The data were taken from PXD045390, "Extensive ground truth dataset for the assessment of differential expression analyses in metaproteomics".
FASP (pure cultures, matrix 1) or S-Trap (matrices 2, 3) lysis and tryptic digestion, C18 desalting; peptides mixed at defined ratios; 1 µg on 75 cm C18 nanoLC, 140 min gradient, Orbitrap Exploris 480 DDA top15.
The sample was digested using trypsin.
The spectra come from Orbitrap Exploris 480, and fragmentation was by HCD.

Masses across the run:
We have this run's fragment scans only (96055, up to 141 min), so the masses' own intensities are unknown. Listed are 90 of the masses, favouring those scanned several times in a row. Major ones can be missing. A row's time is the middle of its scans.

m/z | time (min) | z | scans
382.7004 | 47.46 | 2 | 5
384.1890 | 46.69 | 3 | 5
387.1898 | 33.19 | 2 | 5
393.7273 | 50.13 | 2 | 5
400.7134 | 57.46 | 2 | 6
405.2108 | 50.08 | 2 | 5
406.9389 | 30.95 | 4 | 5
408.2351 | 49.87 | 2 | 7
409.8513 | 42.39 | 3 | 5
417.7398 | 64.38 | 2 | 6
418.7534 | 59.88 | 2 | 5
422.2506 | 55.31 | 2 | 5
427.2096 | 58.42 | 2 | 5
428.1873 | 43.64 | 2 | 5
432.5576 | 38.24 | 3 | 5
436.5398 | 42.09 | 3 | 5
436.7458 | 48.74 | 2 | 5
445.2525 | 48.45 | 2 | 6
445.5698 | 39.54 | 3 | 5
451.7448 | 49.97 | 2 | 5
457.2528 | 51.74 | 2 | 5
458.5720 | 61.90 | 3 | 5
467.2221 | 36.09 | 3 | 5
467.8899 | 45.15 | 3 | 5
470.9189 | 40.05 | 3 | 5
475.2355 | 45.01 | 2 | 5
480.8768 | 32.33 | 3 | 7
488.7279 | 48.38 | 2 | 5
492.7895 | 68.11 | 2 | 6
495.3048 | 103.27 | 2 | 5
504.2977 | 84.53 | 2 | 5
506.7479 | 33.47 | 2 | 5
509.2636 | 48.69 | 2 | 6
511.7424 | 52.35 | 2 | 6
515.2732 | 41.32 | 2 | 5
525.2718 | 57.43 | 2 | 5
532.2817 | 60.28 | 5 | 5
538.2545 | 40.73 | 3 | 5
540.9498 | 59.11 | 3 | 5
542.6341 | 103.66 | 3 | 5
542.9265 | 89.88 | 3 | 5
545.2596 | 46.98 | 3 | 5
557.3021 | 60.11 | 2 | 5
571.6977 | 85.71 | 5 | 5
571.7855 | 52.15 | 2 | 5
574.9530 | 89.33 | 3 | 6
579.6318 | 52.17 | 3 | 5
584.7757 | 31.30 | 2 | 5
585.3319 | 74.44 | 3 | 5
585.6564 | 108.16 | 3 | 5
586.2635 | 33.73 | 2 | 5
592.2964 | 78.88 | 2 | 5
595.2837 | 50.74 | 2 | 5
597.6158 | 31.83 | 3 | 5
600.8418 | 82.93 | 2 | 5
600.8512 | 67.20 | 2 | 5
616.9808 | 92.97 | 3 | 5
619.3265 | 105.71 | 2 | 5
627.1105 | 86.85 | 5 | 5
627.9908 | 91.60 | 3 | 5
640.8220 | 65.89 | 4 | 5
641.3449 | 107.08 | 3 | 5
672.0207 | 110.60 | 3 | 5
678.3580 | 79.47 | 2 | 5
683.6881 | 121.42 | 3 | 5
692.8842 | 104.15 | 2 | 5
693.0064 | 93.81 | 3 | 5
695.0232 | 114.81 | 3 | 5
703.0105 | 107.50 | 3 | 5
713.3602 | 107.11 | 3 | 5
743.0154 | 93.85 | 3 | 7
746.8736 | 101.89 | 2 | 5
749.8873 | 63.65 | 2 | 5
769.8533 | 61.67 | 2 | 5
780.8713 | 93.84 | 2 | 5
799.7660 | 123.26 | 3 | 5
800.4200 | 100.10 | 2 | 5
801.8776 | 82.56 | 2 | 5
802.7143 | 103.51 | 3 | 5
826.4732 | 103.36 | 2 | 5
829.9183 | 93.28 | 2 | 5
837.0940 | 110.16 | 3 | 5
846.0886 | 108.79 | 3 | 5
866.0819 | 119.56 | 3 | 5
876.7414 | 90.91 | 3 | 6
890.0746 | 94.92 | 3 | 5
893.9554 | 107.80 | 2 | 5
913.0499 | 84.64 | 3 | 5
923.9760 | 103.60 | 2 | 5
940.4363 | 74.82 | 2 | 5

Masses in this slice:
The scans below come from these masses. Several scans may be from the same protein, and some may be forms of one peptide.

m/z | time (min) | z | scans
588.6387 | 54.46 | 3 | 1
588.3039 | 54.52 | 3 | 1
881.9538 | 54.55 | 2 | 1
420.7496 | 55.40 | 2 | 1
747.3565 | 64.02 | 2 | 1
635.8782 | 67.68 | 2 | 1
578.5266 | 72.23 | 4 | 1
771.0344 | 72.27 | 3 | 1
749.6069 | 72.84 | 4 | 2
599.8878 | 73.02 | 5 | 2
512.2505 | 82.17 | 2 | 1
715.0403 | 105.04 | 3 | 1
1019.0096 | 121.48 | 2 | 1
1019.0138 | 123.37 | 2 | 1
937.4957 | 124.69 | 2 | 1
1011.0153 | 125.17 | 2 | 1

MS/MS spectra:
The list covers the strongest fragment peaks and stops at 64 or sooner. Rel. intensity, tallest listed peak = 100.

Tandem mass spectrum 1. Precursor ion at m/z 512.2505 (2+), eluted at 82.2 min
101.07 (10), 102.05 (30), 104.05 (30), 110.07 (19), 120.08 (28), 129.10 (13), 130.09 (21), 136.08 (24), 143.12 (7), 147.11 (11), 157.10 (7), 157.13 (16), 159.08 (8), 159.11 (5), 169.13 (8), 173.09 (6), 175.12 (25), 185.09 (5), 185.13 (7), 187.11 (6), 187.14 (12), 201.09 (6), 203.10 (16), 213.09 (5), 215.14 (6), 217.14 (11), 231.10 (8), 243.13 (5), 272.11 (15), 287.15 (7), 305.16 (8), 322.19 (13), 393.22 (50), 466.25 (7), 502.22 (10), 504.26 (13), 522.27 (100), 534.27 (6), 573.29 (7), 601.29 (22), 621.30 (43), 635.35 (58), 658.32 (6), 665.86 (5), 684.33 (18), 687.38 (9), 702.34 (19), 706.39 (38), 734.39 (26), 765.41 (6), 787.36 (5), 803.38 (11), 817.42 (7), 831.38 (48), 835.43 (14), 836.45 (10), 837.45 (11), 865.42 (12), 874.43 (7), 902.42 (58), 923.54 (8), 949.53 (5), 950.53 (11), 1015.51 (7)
Ions assigned:
y1+ +R	175.12
y4+ +DML	534.27
y5+ +S	621.30
y6+ +I	734.39
b2+ +GT	159.08
b3-H2O+	272.11
b8-H2O+	831.38
imm M	104.05
Top candidate: GTMISDMLR
Certainty: almost certain, 99%
Could also be: none close
Probable co-eluting peptide: TERDVTEALEAFR/3 at m/z 512.93, with b2+ 231.10, y2+ 322.19, y3+ 393.22, b4+ 502.22, y4+ 522.27, b5+ 601.29, y5+ 635.35, b6+ 702.34, y6+ 706.39, y7+ 835.43, b8+ 902.42

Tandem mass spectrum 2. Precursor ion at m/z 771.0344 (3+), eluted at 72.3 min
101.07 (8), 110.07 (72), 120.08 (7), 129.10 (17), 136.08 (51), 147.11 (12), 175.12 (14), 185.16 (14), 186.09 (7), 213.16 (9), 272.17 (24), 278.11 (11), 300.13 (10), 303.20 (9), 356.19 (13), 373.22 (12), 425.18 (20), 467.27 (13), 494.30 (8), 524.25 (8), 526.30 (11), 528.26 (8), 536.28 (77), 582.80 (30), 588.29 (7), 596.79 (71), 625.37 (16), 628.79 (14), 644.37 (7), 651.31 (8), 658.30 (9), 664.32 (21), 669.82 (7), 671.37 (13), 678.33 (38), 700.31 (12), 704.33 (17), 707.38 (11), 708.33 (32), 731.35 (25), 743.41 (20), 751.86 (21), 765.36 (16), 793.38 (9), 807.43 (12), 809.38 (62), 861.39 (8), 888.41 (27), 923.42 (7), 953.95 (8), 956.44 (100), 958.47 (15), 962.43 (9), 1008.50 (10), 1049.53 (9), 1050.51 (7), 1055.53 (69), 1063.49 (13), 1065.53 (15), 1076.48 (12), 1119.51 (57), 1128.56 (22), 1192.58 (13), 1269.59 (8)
Ions assigned:
y1+ +R	175.12
y3+ +PT	373.22
y4+ +Y	536.28
y5+ +D	651.31
y6+ +G	708.33
y7+ +T	809.38
y8+ +F	956.44
y9+ +Y	1119.51
y10++ +H	628.79
y17++	1050.51
b4+	467.27
b9+	1055.53
b9++	528.26
b10+ +H	1192.58
b10++	596.79
b11++ +Y	678.33
b12++ +F	751.86
b15++ +TGD	888.41
y3-NH3+	356.19
b10-NH3++	588.29
b11-NH3++	669.82
b13-H2O++	793.38
parent-NH3+++	765.36
imm Q	101.07
imm H	110.07
imm F	120.08
imm Y	136.08
Top candidate: NPVRPQFTDHYFTGDYPTR
Certainty: almost certain, 99%
Could also be: none close

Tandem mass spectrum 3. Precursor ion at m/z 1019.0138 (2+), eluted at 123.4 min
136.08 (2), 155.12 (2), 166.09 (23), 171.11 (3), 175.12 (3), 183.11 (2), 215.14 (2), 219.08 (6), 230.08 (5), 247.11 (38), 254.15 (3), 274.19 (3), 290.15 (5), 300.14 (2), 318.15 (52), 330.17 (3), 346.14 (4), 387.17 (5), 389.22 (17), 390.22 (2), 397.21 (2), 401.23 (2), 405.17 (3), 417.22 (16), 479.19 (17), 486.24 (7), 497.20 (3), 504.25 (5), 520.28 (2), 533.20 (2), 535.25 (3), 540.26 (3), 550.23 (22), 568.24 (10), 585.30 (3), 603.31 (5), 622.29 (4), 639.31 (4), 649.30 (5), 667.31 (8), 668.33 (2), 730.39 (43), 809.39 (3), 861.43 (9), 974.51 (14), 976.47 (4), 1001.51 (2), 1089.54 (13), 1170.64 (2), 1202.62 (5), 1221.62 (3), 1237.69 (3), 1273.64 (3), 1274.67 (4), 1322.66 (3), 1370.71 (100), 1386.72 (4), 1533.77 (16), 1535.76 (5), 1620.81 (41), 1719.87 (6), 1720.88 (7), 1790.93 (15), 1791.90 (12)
Ions assigned:
y3+ +PVD	330.17
y6+ +PFR	730.39
y7+ +M	861.43
y8+ +L	974.51
y9+ +D	1089.54
y10+ +L	1202.62
y12+ +PA	1370.71
y13+ +Y	1533.77
y14+ +S	1620.81
y15+ +V	1719.87
y16+ +A	1790.93
b2+ +VM[+15.9949]	247.11
b3+ +A	318.15
b4+ +V	417.22
b5+ +S	504.25
b6+ +Y	667.31
b2-CH4SO+	183.11
b3-CH4SO+	254.15
b3-H2O+	300.14
b5-H2O+	486.24
b6-CH4SO+	603.31
b6-H2O+	649.30
a3+	290.15
a4+	389.22
a6+	639.31
internal AV	171.11
internal M[+15.9949]A	219.08
internal PALD	397.21
internal PFR	401.23
imm Y	136.08
y15+ isotope	1720.88
Top candidate: VM[+15.9949]AVSYPALDLMPFRPVD
Certainty: more likely than not, 70%
Could also be: VM[+15.9949]AVSYPAIDLMPFRPVD [less likely, 25%]
The I/L forms fit the peaks equally well.

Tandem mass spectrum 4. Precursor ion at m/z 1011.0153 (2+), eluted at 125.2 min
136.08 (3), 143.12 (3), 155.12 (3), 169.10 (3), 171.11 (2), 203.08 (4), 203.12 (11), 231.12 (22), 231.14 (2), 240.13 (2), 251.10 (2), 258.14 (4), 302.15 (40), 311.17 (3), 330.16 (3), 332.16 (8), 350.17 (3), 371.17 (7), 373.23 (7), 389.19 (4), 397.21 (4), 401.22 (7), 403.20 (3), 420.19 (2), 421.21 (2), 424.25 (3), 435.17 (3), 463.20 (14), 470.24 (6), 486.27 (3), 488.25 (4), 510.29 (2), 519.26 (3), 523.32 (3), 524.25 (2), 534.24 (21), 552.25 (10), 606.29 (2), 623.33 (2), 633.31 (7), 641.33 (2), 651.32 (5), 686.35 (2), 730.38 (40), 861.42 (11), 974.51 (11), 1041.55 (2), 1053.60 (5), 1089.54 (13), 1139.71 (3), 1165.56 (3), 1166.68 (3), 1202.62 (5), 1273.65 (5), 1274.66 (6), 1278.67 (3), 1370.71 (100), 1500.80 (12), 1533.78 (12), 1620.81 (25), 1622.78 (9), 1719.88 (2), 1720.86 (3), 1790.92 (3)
Ions assigned:
y3+ +PVD	330.16
y4+ +R	486.27
y6+ +PF	730.38
y7+ +M	861.42
y8+ +L	974.51
y9+ +D	1089.54
y10+ +L	1202.62
y11+ +A	1273.65
y12+ +P	1370.71
y13+ +Y	1533.78
y14+ +S	1620.81
y15+ +V	1719.88
y16+ +A	1790.92
b2+ +VM	231.12
b3+ +A	302.15
b4+ +V	401.22
b5+ +S	488.25
b6+ +Y	651.32
b5-H2O+	470.24
b6-H2O+	633.31
a2+	203.12
a4+	373.23
internal AV-CO	143.12
internal PA	169.10
internal AV	171.11
internal MA	203.08
internal AVS-H2O	240.13
internal SY	251.10
internal AVS	258.14
internal YPA	332.16
internal VSY	350.17
internal MAVS	389.19
internal PALD	397.21
internal AVSY	421.21
internal PALDL	510.29
internal PALDLM	641.33
imm Y	136.08
y11+ isotope	1274.66
Top candidate: VMAVSYPALDLMPFRPVD
Certainty: more likely than not, 70%
Could also be: VMAVSYPAIDLMPFRPVD [less likely, 25%]
The I/L forms fit the peaks equally well.

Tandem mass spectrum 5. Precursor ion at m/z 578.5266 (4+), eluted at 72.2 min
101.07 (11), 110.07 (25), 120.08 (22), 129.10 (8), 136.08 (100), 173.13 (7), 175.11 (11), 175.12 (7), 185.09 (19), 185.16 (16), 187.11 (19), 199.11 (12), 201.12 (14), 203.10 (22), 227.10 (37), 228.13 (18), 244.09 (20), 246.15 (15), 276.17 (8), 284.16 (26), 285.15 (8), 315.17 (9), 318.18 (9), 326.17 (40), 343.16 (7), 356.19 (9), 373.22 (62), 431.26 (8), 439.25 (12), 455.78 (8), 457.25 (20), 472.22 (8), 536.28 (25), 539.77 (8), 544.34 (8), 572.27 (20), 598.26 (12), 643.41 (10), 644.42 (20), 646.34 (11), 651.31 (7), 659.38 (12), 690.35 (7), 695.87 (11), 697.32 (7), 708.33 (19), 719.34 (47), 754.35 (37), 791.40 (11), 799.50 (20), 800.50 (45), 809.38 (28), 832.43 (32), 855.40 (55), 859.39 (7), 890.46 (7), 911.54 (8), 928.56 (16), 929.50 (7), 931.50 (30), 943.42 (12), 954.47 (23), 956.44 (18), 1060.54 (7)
The same neutral mass as scan 2, in a different charge state and at about the same time. Recurring here: that scan's y1+, y3+, y4+, y5+, y6+, y7+ and y8+.
Ions assigned:
y1+ +R	175.12
y2+ +T	276.17
y3+ +P	373.22
y3++	187.11
y4+ +Y	536.28
y5+ +D	651.31
y6+ +G	708.33
y7+ +T	809.38
y8+ +F	956.44
y3-NH3+	356.19
imm Q	101.07
imm H	110.07
imm F	120.08
imm Y	136.08
Top candidate: NPVRPQFTDHYFTGDYPTR
Certainty: highly likely, 90%
Could also be: none close
Probable co-eluting peptide: AGVQGVVILNGK/2 at m/z 577.85, with b3+ 228.13, y3+ 318.18, y4+ 431.26, y5+ 544.34, y6+ 643.41, y8+ 799.50

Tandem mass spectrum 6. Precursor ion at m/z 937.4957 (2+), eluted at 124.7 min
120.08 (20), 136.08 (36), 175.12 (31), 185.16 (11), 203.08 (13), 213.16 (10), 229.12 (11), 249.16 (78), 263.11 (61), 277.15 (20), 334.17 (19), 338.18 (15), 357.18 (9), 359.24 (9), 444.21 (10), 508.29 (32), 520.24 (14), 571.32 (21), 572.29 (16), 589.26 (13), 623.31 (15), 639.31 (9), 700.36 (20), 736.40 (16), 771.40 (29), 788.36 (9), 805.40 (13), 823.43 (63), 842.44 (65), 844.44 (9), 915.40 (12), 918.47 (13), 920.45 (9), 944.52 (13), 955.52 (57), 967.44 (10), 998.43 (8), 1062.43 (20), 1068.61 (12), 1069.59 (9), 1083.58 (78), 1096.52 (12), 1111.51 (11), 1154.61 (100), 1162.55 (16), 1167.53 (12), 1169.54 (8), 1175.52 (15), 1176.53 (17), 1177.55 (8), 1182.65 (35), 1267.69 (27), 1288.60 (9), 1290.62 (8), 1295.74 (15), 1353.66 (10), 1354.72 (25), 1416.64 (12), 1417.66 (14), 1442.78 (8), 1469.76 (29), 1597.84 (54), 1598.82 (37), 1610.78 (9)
Ions assigned:
y1+ +R	175.12
y2+ +Y	338.18
y4+ +GL	508.29
y5+ +D	623.31
y6+ +I	736.40
y7+ +S	823.43
y9+ +FL	1083.58
y10+ +A	1154.61
y11+ +L	1267.69
y12+ +S	1354.72
y13+ +D	1469.76
y15+ +GA	1597.84
b2+ +YI	277.15
b3+ +G	334.17
b5+ +AD	520.24
b6-H2O+	589.26
b9-H2O+	920.45
a2+	249.16
internal ID	229.12
internal IGAD	357.18
imm F	120.08
imm Y	136.08
Top candidate: YIGADSLAFLSIDGLYR
Certainty: highly likely, 90%
Could also be: none close

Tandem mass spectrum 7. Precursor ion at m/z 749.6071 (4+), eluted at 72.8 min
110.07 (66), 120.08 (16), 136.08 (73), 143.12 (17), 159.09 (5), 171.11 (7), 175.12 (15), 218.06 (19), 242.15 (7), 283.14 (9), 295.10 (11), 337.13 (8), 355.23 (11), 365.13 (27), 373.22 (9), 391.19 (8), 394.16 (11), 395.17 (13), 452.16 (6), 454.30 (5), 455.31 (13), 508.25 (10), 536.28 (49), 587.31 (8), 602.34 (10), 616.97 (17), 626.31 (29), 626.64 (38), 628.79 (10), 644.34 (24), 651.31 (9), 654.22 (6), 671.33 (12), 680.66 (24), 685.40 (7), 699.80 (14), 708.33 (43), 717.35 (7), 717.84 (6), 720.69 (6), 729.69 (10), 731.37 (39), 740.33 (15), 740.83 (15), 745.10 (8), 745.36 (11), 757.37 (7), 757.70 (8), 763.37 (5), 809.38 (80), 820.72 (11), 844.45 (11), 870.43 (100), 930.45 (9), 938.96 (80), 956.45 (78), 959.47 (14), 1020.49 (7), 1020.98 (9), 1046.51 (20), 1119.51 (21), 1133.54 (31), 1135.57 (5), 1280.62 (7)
Against scan 2, the neutral mass is about 684.32 Da heavier. Shared peaks include scan 2's y3+, y4+, y5+, y6+, y7+, y8+, y9+ and y10++. Shifted by that mass, divided by the ion's charge: that scan's b9++ to 870.43 (b16++ here), b10++ to 938.96 (b17++ here), b11++ to 1020.49 (b18++ here).
Ions assigned:
y1+ +R	175.12
y3+ +PT	373.22
y4+ +Y	536.28
y5+ +D	651.31
y6+ +G	708.33
y7+ +T	809.38
y8+ +F	956.45
y9+ +Y	1119.51
y10++ +H	628.79
b2+ +AV	171.11
b16++	870.43
b17++ +H	938.96
b17+++	626.31
b18++ +Y	1020.49
b18+++	680.66
b19+++ +F	729.69
b20+++ +T	763.37
b22+++ +GD	820.72
b17-NH3++	930.45
a2+	143.12
parent-H2O++++	745.10
parent-NH3++++	745.36
imm H	110.07
imm F	120.08
imm Y	136.08
b17+++ isotope	626.64
b18++ isotope	1020.98
Top candidate: AVGGEDRNPVRPQFTDHYFTGDYPTR
Certainty: highly likely, 90%
Could also be: none close
Probable co-eluting peptide: C[+57.0215]GFSSDLSGPVTDR/2 at m/z 749.34, with b2+ 218.06, b3+ 365.13, y3+ 391.19, b4+ 452.16, y6+ 644.34, b6+ 654.22, y7+ 731.37, y8+ 844.45, y10+ 1046.51, y11+ 1133.54, y12+ 1280.62

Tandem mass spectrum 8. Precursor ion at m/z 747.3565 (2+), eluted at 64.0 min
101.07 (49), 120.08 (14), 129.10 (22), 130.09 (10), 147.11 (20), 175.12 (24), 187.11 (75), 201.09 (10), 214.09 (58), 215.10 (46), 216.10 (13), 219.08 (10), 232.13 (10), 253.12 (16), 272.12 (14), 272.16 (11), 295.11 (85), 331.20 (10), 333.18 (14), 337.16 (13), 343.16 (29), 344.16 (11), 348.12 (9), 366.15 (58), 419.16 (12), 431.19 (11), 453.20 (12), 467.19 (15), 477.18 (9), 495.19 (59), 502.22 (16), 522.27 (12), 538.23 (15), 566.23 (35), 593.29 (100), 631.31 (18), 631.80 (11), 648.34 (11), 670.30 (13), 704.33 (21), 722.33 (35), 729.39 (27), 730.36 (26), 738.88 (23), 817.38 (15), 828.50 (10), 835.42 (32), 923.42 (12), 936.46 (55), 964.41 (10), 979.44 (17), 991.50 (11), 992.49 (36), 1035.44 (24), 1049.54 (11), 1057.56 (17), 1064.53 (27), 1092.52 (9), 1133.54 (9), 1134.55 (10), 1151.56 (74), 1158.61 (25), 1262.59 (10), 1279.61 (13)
Ions assigned:
y1+ +K	147.11
y3+ +GE	333.18
y5+ +PY	593.29
y6+ +E	722.33
y7+ +L	835.42
y8+ +T	936.46
y9+ +Q	1064.53
y10+ +S	1151.56
y11+ +Q	1279.61
b2+ +DV	215.10
b3+ +Q	343.16
y1-H2O+	129.10
y1-NH3+	130.09
y6-H2O+	704.33
y10-H2O+	1133.54
y11-NH3+	1262.59
y11-NH3++	631.80
a2+	187.11
internal QSQ	344.16
imm Q	101.07
y10-H2O+ isotope	1134.55
Top candidate: DVQSQTLEPYGEK
Certainty: almost certain, 99%
Could also be: none close

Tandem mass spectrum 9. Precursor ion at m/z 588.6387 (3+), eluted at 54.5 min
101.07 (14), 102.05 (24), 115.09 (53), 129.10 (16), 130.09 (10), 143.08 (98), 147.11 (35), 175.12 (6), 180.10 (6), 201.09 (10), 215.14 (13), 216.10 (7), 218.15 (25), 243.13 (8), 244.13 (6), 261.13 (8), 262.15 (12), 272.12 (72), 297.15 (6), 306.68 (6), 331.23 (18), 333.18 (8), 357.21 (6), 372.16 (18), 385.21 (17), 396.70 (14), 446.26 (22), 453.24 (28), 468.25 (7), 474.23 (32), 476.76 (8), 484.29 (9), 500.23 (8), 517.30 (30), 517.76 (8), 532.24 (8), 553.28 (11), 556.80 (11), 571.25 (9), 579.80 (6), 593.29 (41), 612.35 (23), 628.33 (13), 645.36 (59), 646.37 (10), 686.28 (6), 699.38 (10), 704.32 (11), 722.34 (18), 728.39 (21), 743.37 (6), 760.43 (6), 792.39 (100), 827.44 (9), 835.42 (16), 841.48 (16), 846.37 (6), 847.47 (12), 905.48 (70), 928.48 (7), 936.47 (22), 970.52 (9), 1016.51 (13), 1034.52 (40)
Ions assigned:
y1+ +K	147.11
y3+ +GE	333.18
y5+ +PY	593.29
y5++	297.15
y6+ +E	722.34
y7+ +L	835.42
y8+ +T	936.47
b4+	484.29
b5+ +Q	612.35
b5++	306.68
b6+ +S	699.38
b7+ +Q	827.44
b8+ +T	928.48
y1-H2O+	129.10
y1-NH3+	130.09
y6-H2O+	704.32
imm Q	101.07
imm E	102.05
Top candidate: LRDVQSQTLEPYGEK at M+1
Certainty: almost certain, 99%
Could also be: none close

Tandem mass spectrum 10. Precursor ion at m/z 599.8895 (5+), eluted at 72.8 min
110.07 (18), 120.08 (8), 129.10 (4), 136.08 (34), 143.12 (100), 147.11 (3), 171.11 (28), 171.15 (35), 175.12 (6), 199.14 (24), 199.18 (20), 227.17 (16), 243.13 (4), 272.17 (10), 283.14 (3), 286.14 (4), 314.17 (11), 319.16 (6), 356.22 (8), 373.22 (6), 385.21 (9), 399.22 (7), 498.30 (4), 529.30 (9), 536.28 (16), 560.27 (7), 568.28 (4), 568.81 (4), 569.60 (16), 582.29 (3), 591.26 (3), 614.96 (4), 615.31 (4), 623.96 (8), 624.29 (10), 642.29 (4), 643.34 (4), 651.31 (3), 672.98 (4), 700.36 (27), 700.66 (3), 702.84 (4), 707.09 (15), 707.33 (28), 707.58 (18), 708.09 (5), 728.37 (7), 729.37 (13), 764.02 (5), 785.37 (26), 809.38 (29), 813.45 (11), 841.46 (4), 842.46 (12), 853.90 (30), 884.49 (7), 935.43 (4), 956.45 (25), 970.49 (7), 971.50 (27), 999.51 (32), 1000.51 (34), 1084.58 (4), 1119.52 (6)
Same neutral mass as scan 7, in a different charge state and at about the same time. Shared peaks include that scan's b2+, y1+, y3+, y4+, y5+, y7+, y8+ and y9+.
Ions assigned:
y1+ +R	175.12
y3+ +PT	373.22
y4+ +Y	536.28
y5+ +D	651.31
y7+ +TG	809.38
y8+ +F	956.45
y9+ +Y	1119.52
b2+ +AV	171.11
a2+	143.12
imm H	110.07
imm F	120.08
imm Y	136.08
Top candidate: AVGGEDRNPVRPQFTDHYFTGDYPTR
Certainty: highly likely, 90%
Could also be: none close
Probable co-eluting peptide: ILEINENVPR/2 at m/z 598.83, with b2+ 227.17, y2+ 272.17, b3+ 356.22, y6+ 728.37, y7+ 841.46, y8+ 970.49

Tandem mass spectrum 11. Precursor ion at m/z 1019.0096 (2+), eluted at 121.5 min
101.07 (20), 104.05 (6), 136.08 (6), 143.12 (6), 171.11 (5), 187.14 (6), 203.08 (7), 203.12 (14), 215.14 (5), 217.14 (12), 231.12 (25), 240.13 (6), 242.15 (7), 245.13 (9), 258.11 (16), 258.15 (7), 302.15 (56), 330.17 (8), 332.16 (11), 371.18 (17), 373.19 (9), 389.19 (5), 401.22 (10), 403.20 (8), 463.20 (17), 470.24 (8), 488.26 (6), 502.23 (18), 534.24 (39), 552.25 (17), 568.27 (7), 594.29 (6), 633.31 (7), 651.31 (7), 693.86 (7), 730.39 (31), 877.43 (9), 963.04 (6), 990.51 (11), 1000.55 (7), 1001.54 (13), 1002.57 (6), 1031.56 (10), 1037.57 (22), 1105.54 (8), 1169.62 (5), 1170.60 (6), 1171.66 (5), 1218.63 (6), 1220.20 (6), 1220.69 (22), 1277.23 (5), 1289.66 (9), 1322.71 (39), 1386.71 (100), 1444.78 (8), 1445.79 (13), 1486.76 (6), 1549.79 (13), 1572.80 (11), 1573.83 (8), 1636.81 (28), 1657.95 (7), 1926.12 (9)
Ions assigned:
y3+ +PVD	330.17
y6+ +PFR	730.39
y7+ +M[+15.9949]	877.43
y8+ +L	990.51
y9+ +D	1105.54
y10+ +L	1218.63
y11+ +A	1289.66
y12+ +P	1386.71
y12++	693.86
y13+ +Y	1549.79
y14+ +S	1636.81
b2+ +VM	231.12
b3+ +A	302.15
b4+ +V	401.22
b5+ +S	488.26
b6+ +Y	651.31
y12-CH4SO+	1322.71
y14-CH4SO+	1572.80
b5-H2O+	470.24
b6-H2O+	633.31
a2+	203.12
internal AV-CO	143.12
internal AV	171.11
internal MA	203.08
internal AVS-H2O	240.13
internal AVS	258.15
internal YPA	332.16
internal MAVS	389.19
imm M	104.05
imm Y	136.08
Top candidate: VMAVSYPALDLM[+15.9949]PFRPVD
Certainty: more likely than not, 70%
Could also be: VMAVSYPAIDLM[+15.9949]PFRPVD [less likely, 25%]
The I/L forms fit the peaks equally well.
Probable co-eluting peptide: MLQELGGSTVIGPILVGLDKPVQITSMGAK/3 at m/z 1018.23, with b2+ 245.13, b3+ 373.19, b4+ 502.23, y6+ 594.29, y10+ 1031.56, y14+ 1444.78

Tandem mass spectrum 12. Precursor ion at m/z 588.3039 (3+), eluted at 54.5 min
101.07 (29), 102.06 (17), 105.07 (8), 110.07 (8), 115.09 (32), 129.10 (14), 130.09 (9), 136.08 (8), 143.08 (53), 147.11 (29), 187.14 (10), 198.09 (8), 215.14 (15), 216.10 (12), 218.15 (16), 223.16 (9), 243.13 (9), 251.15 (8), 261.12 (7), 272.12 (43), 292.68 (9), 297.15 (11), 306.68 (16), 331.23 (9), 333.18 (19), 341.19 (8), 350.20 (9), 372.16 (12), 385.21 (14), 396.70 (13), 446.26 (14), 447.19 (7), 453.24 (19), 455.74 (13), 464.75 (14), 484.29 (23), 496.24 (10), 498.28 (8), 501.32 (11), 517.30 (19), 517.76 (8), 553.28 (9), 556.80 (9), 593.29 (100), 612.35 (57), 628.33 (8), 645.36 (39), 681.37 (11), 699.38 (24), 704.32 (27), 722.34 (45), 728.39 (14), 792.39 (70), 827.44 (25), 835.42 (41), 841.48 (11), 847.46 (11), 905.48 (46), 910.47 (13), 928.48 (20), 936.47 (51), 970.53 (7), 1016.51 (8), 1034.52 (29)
Relative to scan 8, the neutral mass is about 269.19 Da heavier. Shared peaks include that scan's y1+, y3+, y5+, y6+, y7+ and y8+. Shifted by that mass: scan 8's b2+ to 484.29 (b4+ here), b3+ to 612.35 (b5+ here).
Ions assigned:
y1+ +K	147.11
y3+ +GE	333.18
y4+ +Y	496.24
y5+ +P	593.29
y5++	297.15
y6+ +E	722.34
y7+ +L	835.42
y8+ +T	936.47
b4+	484.29
b5+ +Q	612.35
b5++	306.68
b6+ +S	699.38
b7+ +Q	827.44
b8+ +T	928.48
b8++	464.75
y1-H2O+	129.10
y1-NH3+	130.09
y6-H2O+	704.32
b6-H2O+	681.37
b6-H2O++	341.19
b8-H2O+	910.47
b8-H2O++	455.74
internal TL-CO	187.14
internal QS-H2O	198.09
internal TL	215.14
internal QS	216.10
internal LE	243.13
internal PY	261.12
imm Q	101.07
imm E	102.06
imm Y	136.08
Top candidate: LRDVQSQTLEPYGEK
Certainty: almost certain, 99%
Could also be: none close
Probable co-eluting peptide: AAELM[+15.9949]QADLAK/2 at m/z 588.80, with b2+ 143.08, y2+ 218.15, b3+ 272.12, y3+ 331.23, y4+ 446.26, y5+ 517.30, y6+ 645.36, y7+ 792.39, y8+ 905.48, y9+ 1034.52

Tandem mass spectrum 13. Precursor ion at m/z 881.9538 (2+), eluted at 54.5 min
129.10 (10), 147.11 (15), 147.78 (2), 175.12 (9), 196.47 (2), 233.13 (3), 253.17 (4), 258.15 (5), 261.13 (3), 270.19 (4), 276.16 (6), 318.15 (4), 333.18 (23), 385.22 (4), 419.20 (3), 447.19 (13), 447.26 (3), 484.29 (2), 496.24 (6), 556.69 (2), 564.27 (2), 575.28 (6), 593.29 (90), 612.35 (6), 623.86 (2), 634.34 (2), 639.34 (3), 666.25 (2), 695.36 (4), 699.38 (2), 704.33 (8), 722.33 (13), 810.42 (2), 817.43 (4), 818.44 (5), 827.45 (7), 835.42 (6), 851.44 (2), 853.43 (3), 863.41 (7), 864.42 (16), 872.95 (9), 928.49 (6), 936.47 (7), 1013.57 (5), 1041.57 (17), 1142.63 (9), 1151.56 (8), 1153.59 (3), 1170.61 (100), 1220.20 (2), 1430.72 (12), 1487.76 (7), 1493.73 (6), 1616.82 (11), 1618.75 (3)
The same neutral mass as scan 12, at another charge and at about the same time. The peaks in common include that scan's b8+, y1+, y3+, y4+, y5+, y6+, y7+ and y8+.
Ions assigned:
y1+ +K	147.11
y2+ +E	276.16
y3+ +G	333.18
y4+ +Y	496.24
y5+ +P	593.29
y6+ +E	722.33
y7+ +L	835.42
y8+ +T	936.47
y10+ +SQ	1151.56
y13+ +DVQ	1493.73
b2+ +LR	270.19
b3+ +D	385.22
b4+ +V	484.29
b5+ +Q	612.35
b6+ +S	699.38
b7+ +Q	827.45
b8+ +T	928.49
b9+ +L	1041.57
b10+ +E	1170.61
b11++ +P	634.34
b12+ +Y	1430.72
b13+ +G	1487.76
b14+ +E	1616.82
y1-H2O+	129.10
y2-H2O+	258.15
y5-H2O+	575.28
y6-H2O+	704.33
b2-NH3+	253.17
b7-NH3+	810.42
b10-NH3+	1153.59
a9+	1013.57
parent-H2O++	872.95
internal PY-CO	233.13
internal PY	261.13
internal PYG	318.15
internal EPYG	447.19
Top candidate: LRDVQSQTLEPYGEK
Certainty: almost certain, 99%
Could also be: none close

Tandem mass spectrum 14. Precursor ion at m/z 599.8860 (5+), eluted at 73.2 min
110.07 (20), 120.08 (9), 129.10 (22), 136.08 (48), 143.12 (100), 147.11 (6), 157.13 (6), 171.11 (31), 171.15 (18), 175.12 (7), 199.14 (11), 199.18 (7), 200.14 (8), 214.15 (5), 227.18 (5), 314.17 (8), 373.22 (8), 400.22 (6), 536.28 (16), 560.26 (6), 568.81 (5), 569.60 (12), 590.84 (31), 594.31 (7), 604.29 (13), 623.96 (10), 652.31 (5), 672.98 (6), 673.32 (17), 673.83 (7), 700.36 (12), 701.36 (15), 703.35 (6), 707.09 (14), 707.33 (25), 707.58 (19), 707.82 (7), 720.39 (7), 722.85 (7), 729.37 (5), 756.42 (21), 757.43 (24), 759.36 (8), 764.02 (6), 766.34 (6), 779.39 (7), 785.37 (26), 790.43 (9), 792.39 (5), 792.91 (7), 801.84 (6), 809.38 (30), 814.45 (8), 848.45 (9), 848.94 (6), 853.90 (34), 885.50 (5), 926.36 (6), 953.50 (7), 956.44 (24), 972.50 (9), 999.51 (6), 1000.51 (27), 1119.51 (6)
Same neutral mass as scan 7, at another charge and at about the same time. The peaks in common include scan 7's b2+, y1+, y3+, y4+, y7+, y8+ and y9+.
Ions assigned:
y1+ +R	175.12
y3+ +PT	373.22
y4+ +Y	536.28
y7+ +TGD	809.38
y8+ +F	956.44
y9+ +Y	1119.51
y9++	560.26
b2+ +AV	171.11
y13-NH3++	801.84
a2+	143.12
a3+	200.14
imm H	110.07
imm F	120.08
imm Y	136.08
Top candidate: AVGGEDRNPVRPQFTDHYFTGDYPTR
Certainty: highly likely, 90%
Could also be: none close

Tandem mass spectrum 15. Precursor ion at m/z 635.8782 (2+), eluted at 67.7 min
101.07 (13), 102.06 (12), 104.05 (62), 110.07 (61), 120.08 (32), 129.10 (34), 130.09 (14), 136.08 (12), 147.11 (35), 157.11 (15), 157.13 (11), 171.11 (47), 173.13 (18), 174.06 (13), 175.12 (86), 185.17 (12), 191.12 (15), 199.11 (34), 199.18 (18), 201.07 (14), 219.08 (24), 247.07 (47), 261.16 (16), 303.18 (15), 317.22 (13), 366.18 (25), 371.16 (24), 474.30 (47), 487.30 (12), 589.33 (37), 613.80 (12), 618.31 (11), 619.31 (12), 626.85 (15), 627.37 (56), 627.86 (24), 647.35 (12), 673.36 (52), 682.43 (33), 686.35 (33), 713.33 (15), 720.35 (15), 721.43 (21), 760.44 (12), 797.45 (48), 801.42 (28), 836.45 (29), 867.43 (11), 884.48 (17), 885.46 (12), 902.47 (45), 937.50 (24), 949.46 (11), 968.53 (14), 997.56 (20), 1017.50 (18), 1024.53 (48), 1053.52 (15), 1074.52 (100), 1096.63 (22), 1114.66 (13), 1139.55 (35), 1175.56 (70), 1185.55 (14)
Ions assigned:
y1+ +R	175.12
y4+ +SIV	474.30
y5+ +D	589.33
y10+	1114.66
b6+	682.43
b7+ +D	797.45
b8+ +S	884.48
b9+ +I	997.56
b10+ +V	1096.63
y1-H2O+	157.11
y6-H2O+	686.35
parent-NH3++	627.37
Top candidate: RVVLVDDSIVR
Certainty: almost certain, 99%
Could also be: none close
Probable co-eluting peptide: MDSTDYQLAVK/2 at m/z 635.80, with y1+ 147.11, b2+ 247.07, y3+ 317.22, y6+ 721.43, y7+ 836.45, y8+ 937.50, y9+ 1024.53, y10+ 1139.55

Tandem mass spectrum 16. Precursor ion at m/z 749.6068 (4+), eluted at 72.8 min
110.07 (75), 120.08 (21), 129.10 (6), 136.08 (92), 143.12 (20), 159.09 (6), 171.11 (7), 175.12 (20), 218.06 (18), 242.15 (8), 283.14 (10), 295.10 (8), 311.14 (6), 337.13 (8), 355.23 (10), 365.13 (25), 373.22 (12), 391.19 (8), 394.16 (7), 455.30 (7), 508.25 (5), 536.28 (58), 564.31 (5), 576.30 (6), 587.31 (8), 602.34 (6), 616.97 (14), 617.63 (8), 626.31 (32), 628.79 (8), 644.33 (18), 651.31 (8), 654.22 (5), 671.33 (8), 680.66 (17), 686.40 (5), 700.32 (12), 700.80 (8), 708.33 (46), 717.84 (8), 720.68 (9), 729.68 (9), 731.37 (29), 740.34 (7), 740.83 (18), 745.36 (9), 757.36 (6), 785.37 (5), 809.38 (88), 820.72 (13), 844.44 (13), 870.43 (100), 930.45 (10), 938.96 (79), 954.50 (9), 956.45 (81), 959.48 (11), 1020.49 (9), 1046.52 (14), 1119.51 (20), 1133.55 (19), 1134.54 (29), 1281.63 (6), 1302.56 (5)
The same precursor as scan 7 and at about the same time. The peaks in common include scan 7's y3+, y4+, y5+, y6+, y7+, y8+, y9+ and y10++.
Ions assigned:
y1+ +R	175.12
y3+ +PT	373.22
y4+ +Y	536.28
y5+ +D	651.31
y6+ +G	708.33
y7+ +T	809.38
y8+ +F	956.45
y9+ +Y	1119.51
y10++ +H	628.79
b2+ +AV	171.11
b11++	576.30
b16++	870.43
b17++ +H	938.96
b17+++	626.31
b18++ +Y	1020.49
b18+++	680.66
b19+++ +F	729.68
b22+++ +TGD	820.72
b17-NH3++	930.45
a2+	143.12
internal YF-CO	283.14
internal YF	311.14
imm H	110.07
imm F	120.08
imm Y	136.08
Top candidate: AVGGEDRNPVRPQFTDHYFTGDYPTR
Certainty: highly likely, 90%
Could also be: none close
Probable co-eluting peptide: C[+57.0215]GFSSDLSGPVTDR/2 at m/z 749.34, with b2+ 218.06, b3+ 365.13, y3+ 391.19, y5+ 587.31, y6+ 644.33, b6+ 654.22, y7+ 731.37, y9+ 959.48, y11+ 1133.55

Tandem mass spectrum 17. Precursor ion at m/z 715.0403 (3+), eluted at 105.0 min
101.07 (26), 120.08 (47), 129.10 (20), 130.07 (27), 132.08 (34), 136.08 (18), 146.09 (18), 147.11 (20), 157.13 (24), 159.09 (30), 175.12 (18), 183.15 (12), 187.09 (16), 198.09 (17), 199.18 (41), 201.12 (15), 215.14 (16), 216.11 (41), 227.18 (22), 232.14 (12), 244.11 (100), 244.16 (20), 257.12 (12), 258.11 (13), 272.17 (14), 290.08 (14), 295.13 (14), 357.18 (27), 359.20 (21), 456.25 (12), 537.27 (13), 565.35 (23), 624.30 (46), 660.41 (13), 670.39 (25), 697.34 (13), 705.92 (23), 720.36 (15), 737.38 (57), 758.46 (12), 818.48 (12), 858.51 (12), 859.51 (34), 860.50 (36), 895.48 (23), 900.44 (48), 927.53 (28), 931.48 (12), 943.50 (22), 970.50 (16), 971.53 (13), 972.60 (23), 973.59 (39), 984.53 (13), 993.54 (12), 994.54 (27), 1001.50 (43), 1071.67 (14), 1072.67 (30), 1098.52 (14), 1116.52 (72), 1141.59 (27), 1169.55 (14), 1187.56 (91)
Ions assigned:
y1+ +R	175.12
y6+	720.36
y8+ +HL	970.50
a2+	157.13
imm F	120.08
Top candidate: IAPPLFDAM[+15.9949]TVHLVETSER at M+1
Certainty: less likely, 30%
Could also be: none close

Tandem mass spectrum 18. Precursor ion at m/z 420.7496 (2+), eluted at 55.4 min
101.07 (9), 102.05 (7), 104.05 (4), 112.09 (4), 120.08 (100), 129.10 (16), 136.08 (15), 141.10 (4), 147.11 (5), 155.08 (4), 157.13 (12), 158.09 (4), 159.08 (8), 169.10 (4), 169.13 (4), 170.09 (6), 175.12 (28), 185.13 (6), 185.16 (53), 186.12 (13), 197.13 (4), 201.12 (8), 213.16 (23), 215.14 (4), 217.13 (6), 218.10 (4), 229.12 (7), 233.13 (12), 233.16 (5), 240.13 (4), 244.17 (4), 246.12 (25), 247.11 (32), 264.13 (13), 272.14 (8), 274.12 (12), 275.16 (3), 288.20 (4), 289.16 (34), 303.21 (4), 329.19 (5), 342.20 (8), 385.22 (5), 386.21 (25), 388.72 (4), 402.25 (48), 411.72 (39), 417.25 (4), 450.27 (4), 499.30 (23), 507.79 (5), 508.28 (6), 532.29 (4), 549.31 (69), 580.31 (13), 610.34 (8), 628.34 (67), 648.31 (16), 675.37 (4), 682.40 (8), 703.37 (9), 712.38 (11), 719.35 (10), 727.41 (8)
Ions assigned:
y1+ +R	175.12
y3+ +PG	329.19
y4+ +G	386.21
y5+ +I	499.30
y6+ +E	628.34
y7+ +V	727.41
b2+ +LV	213.16
b3+ +E	342.20
y1-NH3+	158.09
a2+	185.16
imm E	102.05
imm R-NH3	112.09
Top candidate: LVEIGPGR
Certainty: highly likely, 95%
Could also be: none close

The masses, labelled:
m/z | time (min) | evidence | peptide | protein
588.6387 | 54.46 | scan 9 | LRDVQSQTLEPYGEK at M+1 | Class I SAM-dependent methyltransferase (Q1MDM5)
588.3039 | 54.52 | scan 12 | LRDVQSQTLEPYGEK | Class I SAM-dependent methyltransferase (Q1MDM5)
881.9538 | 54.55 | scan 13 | LRDVQSQTLEPYGEK | Class I SAM-dependent methyltransferase (Q1MDM5)
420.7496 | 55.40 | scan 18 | LVEIGPGR | Class I SAM-dependent methyltransferase (Q1MDM5)
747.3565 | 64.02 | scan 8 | DVQSQTLEPYGEK | Class I SAM-dependent methyltransferase (Q1MDM5)
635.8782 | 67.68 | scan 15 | RVVLVDDSIVR | purF
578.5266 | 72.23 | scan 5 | NPVRPQFTDHYFTGDYPTR | purF
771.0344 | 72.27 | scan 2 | NPVRPQFTDHYFTGDYPTR | purF
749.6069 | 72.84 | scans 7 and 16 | AVGGEDRNPVRPQFTDHYFTGDYPTR | purF
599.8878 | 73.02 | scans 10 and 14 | AVGGEDRNPVRPQFTDHYFTGDYPTR | purF
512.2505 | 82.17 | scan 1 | GTMISDMLR | Class I SAM-dependent methyltransferase (Q1MDM5)
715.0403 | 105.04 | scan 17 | IAPPLFDAM[+15.9949]TVHLVETSER at M+1 (only a guess) | Class I SAM-dependent methyltransferase (Q1MDM5), if the peptide is right
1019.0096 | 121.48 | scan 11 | VMAVSYPALDLM[+15.9949]PFRPVD (I or L uncertain) | Class I SAM-dependent methyltransferase (Q1MDM5)
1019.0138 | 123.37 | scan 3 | VM[+15.9949]AVSYPALDLMPFRPVD (I or L uncertain) | Class I SAM-dependent methyltransferase (Q1MDM5)
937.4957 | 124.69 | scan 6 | YIGADSLAFLSIDGLYR | purF
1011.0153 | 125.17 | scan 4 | VMAVSYPALDLMPFRPVD (I or L uncertain) | Class I SAM-dependent methyltransferase (Q1MDM5)

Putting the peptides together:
- Scans 1, 3, 4, 8, 9, 11, 12, 13 and 18: 5 peptides of Class I SAM-dependent methyltransferase (RL3464, Q1MDM5, Rhizobium johnstonii). These scans cover residues 82-98, 122-136 and 349-366 of its 366 residues. Scan 17 may belong here too.
- Scans 2, 5, 6, 7, 10, 14, 15 and 16: 4 peptides of Amidophosphoribosyltransferase (purF, Q1MJ19, Rhizobium johnstonii). These scans cover residues 366-376 and 434-476 of its 496 residues.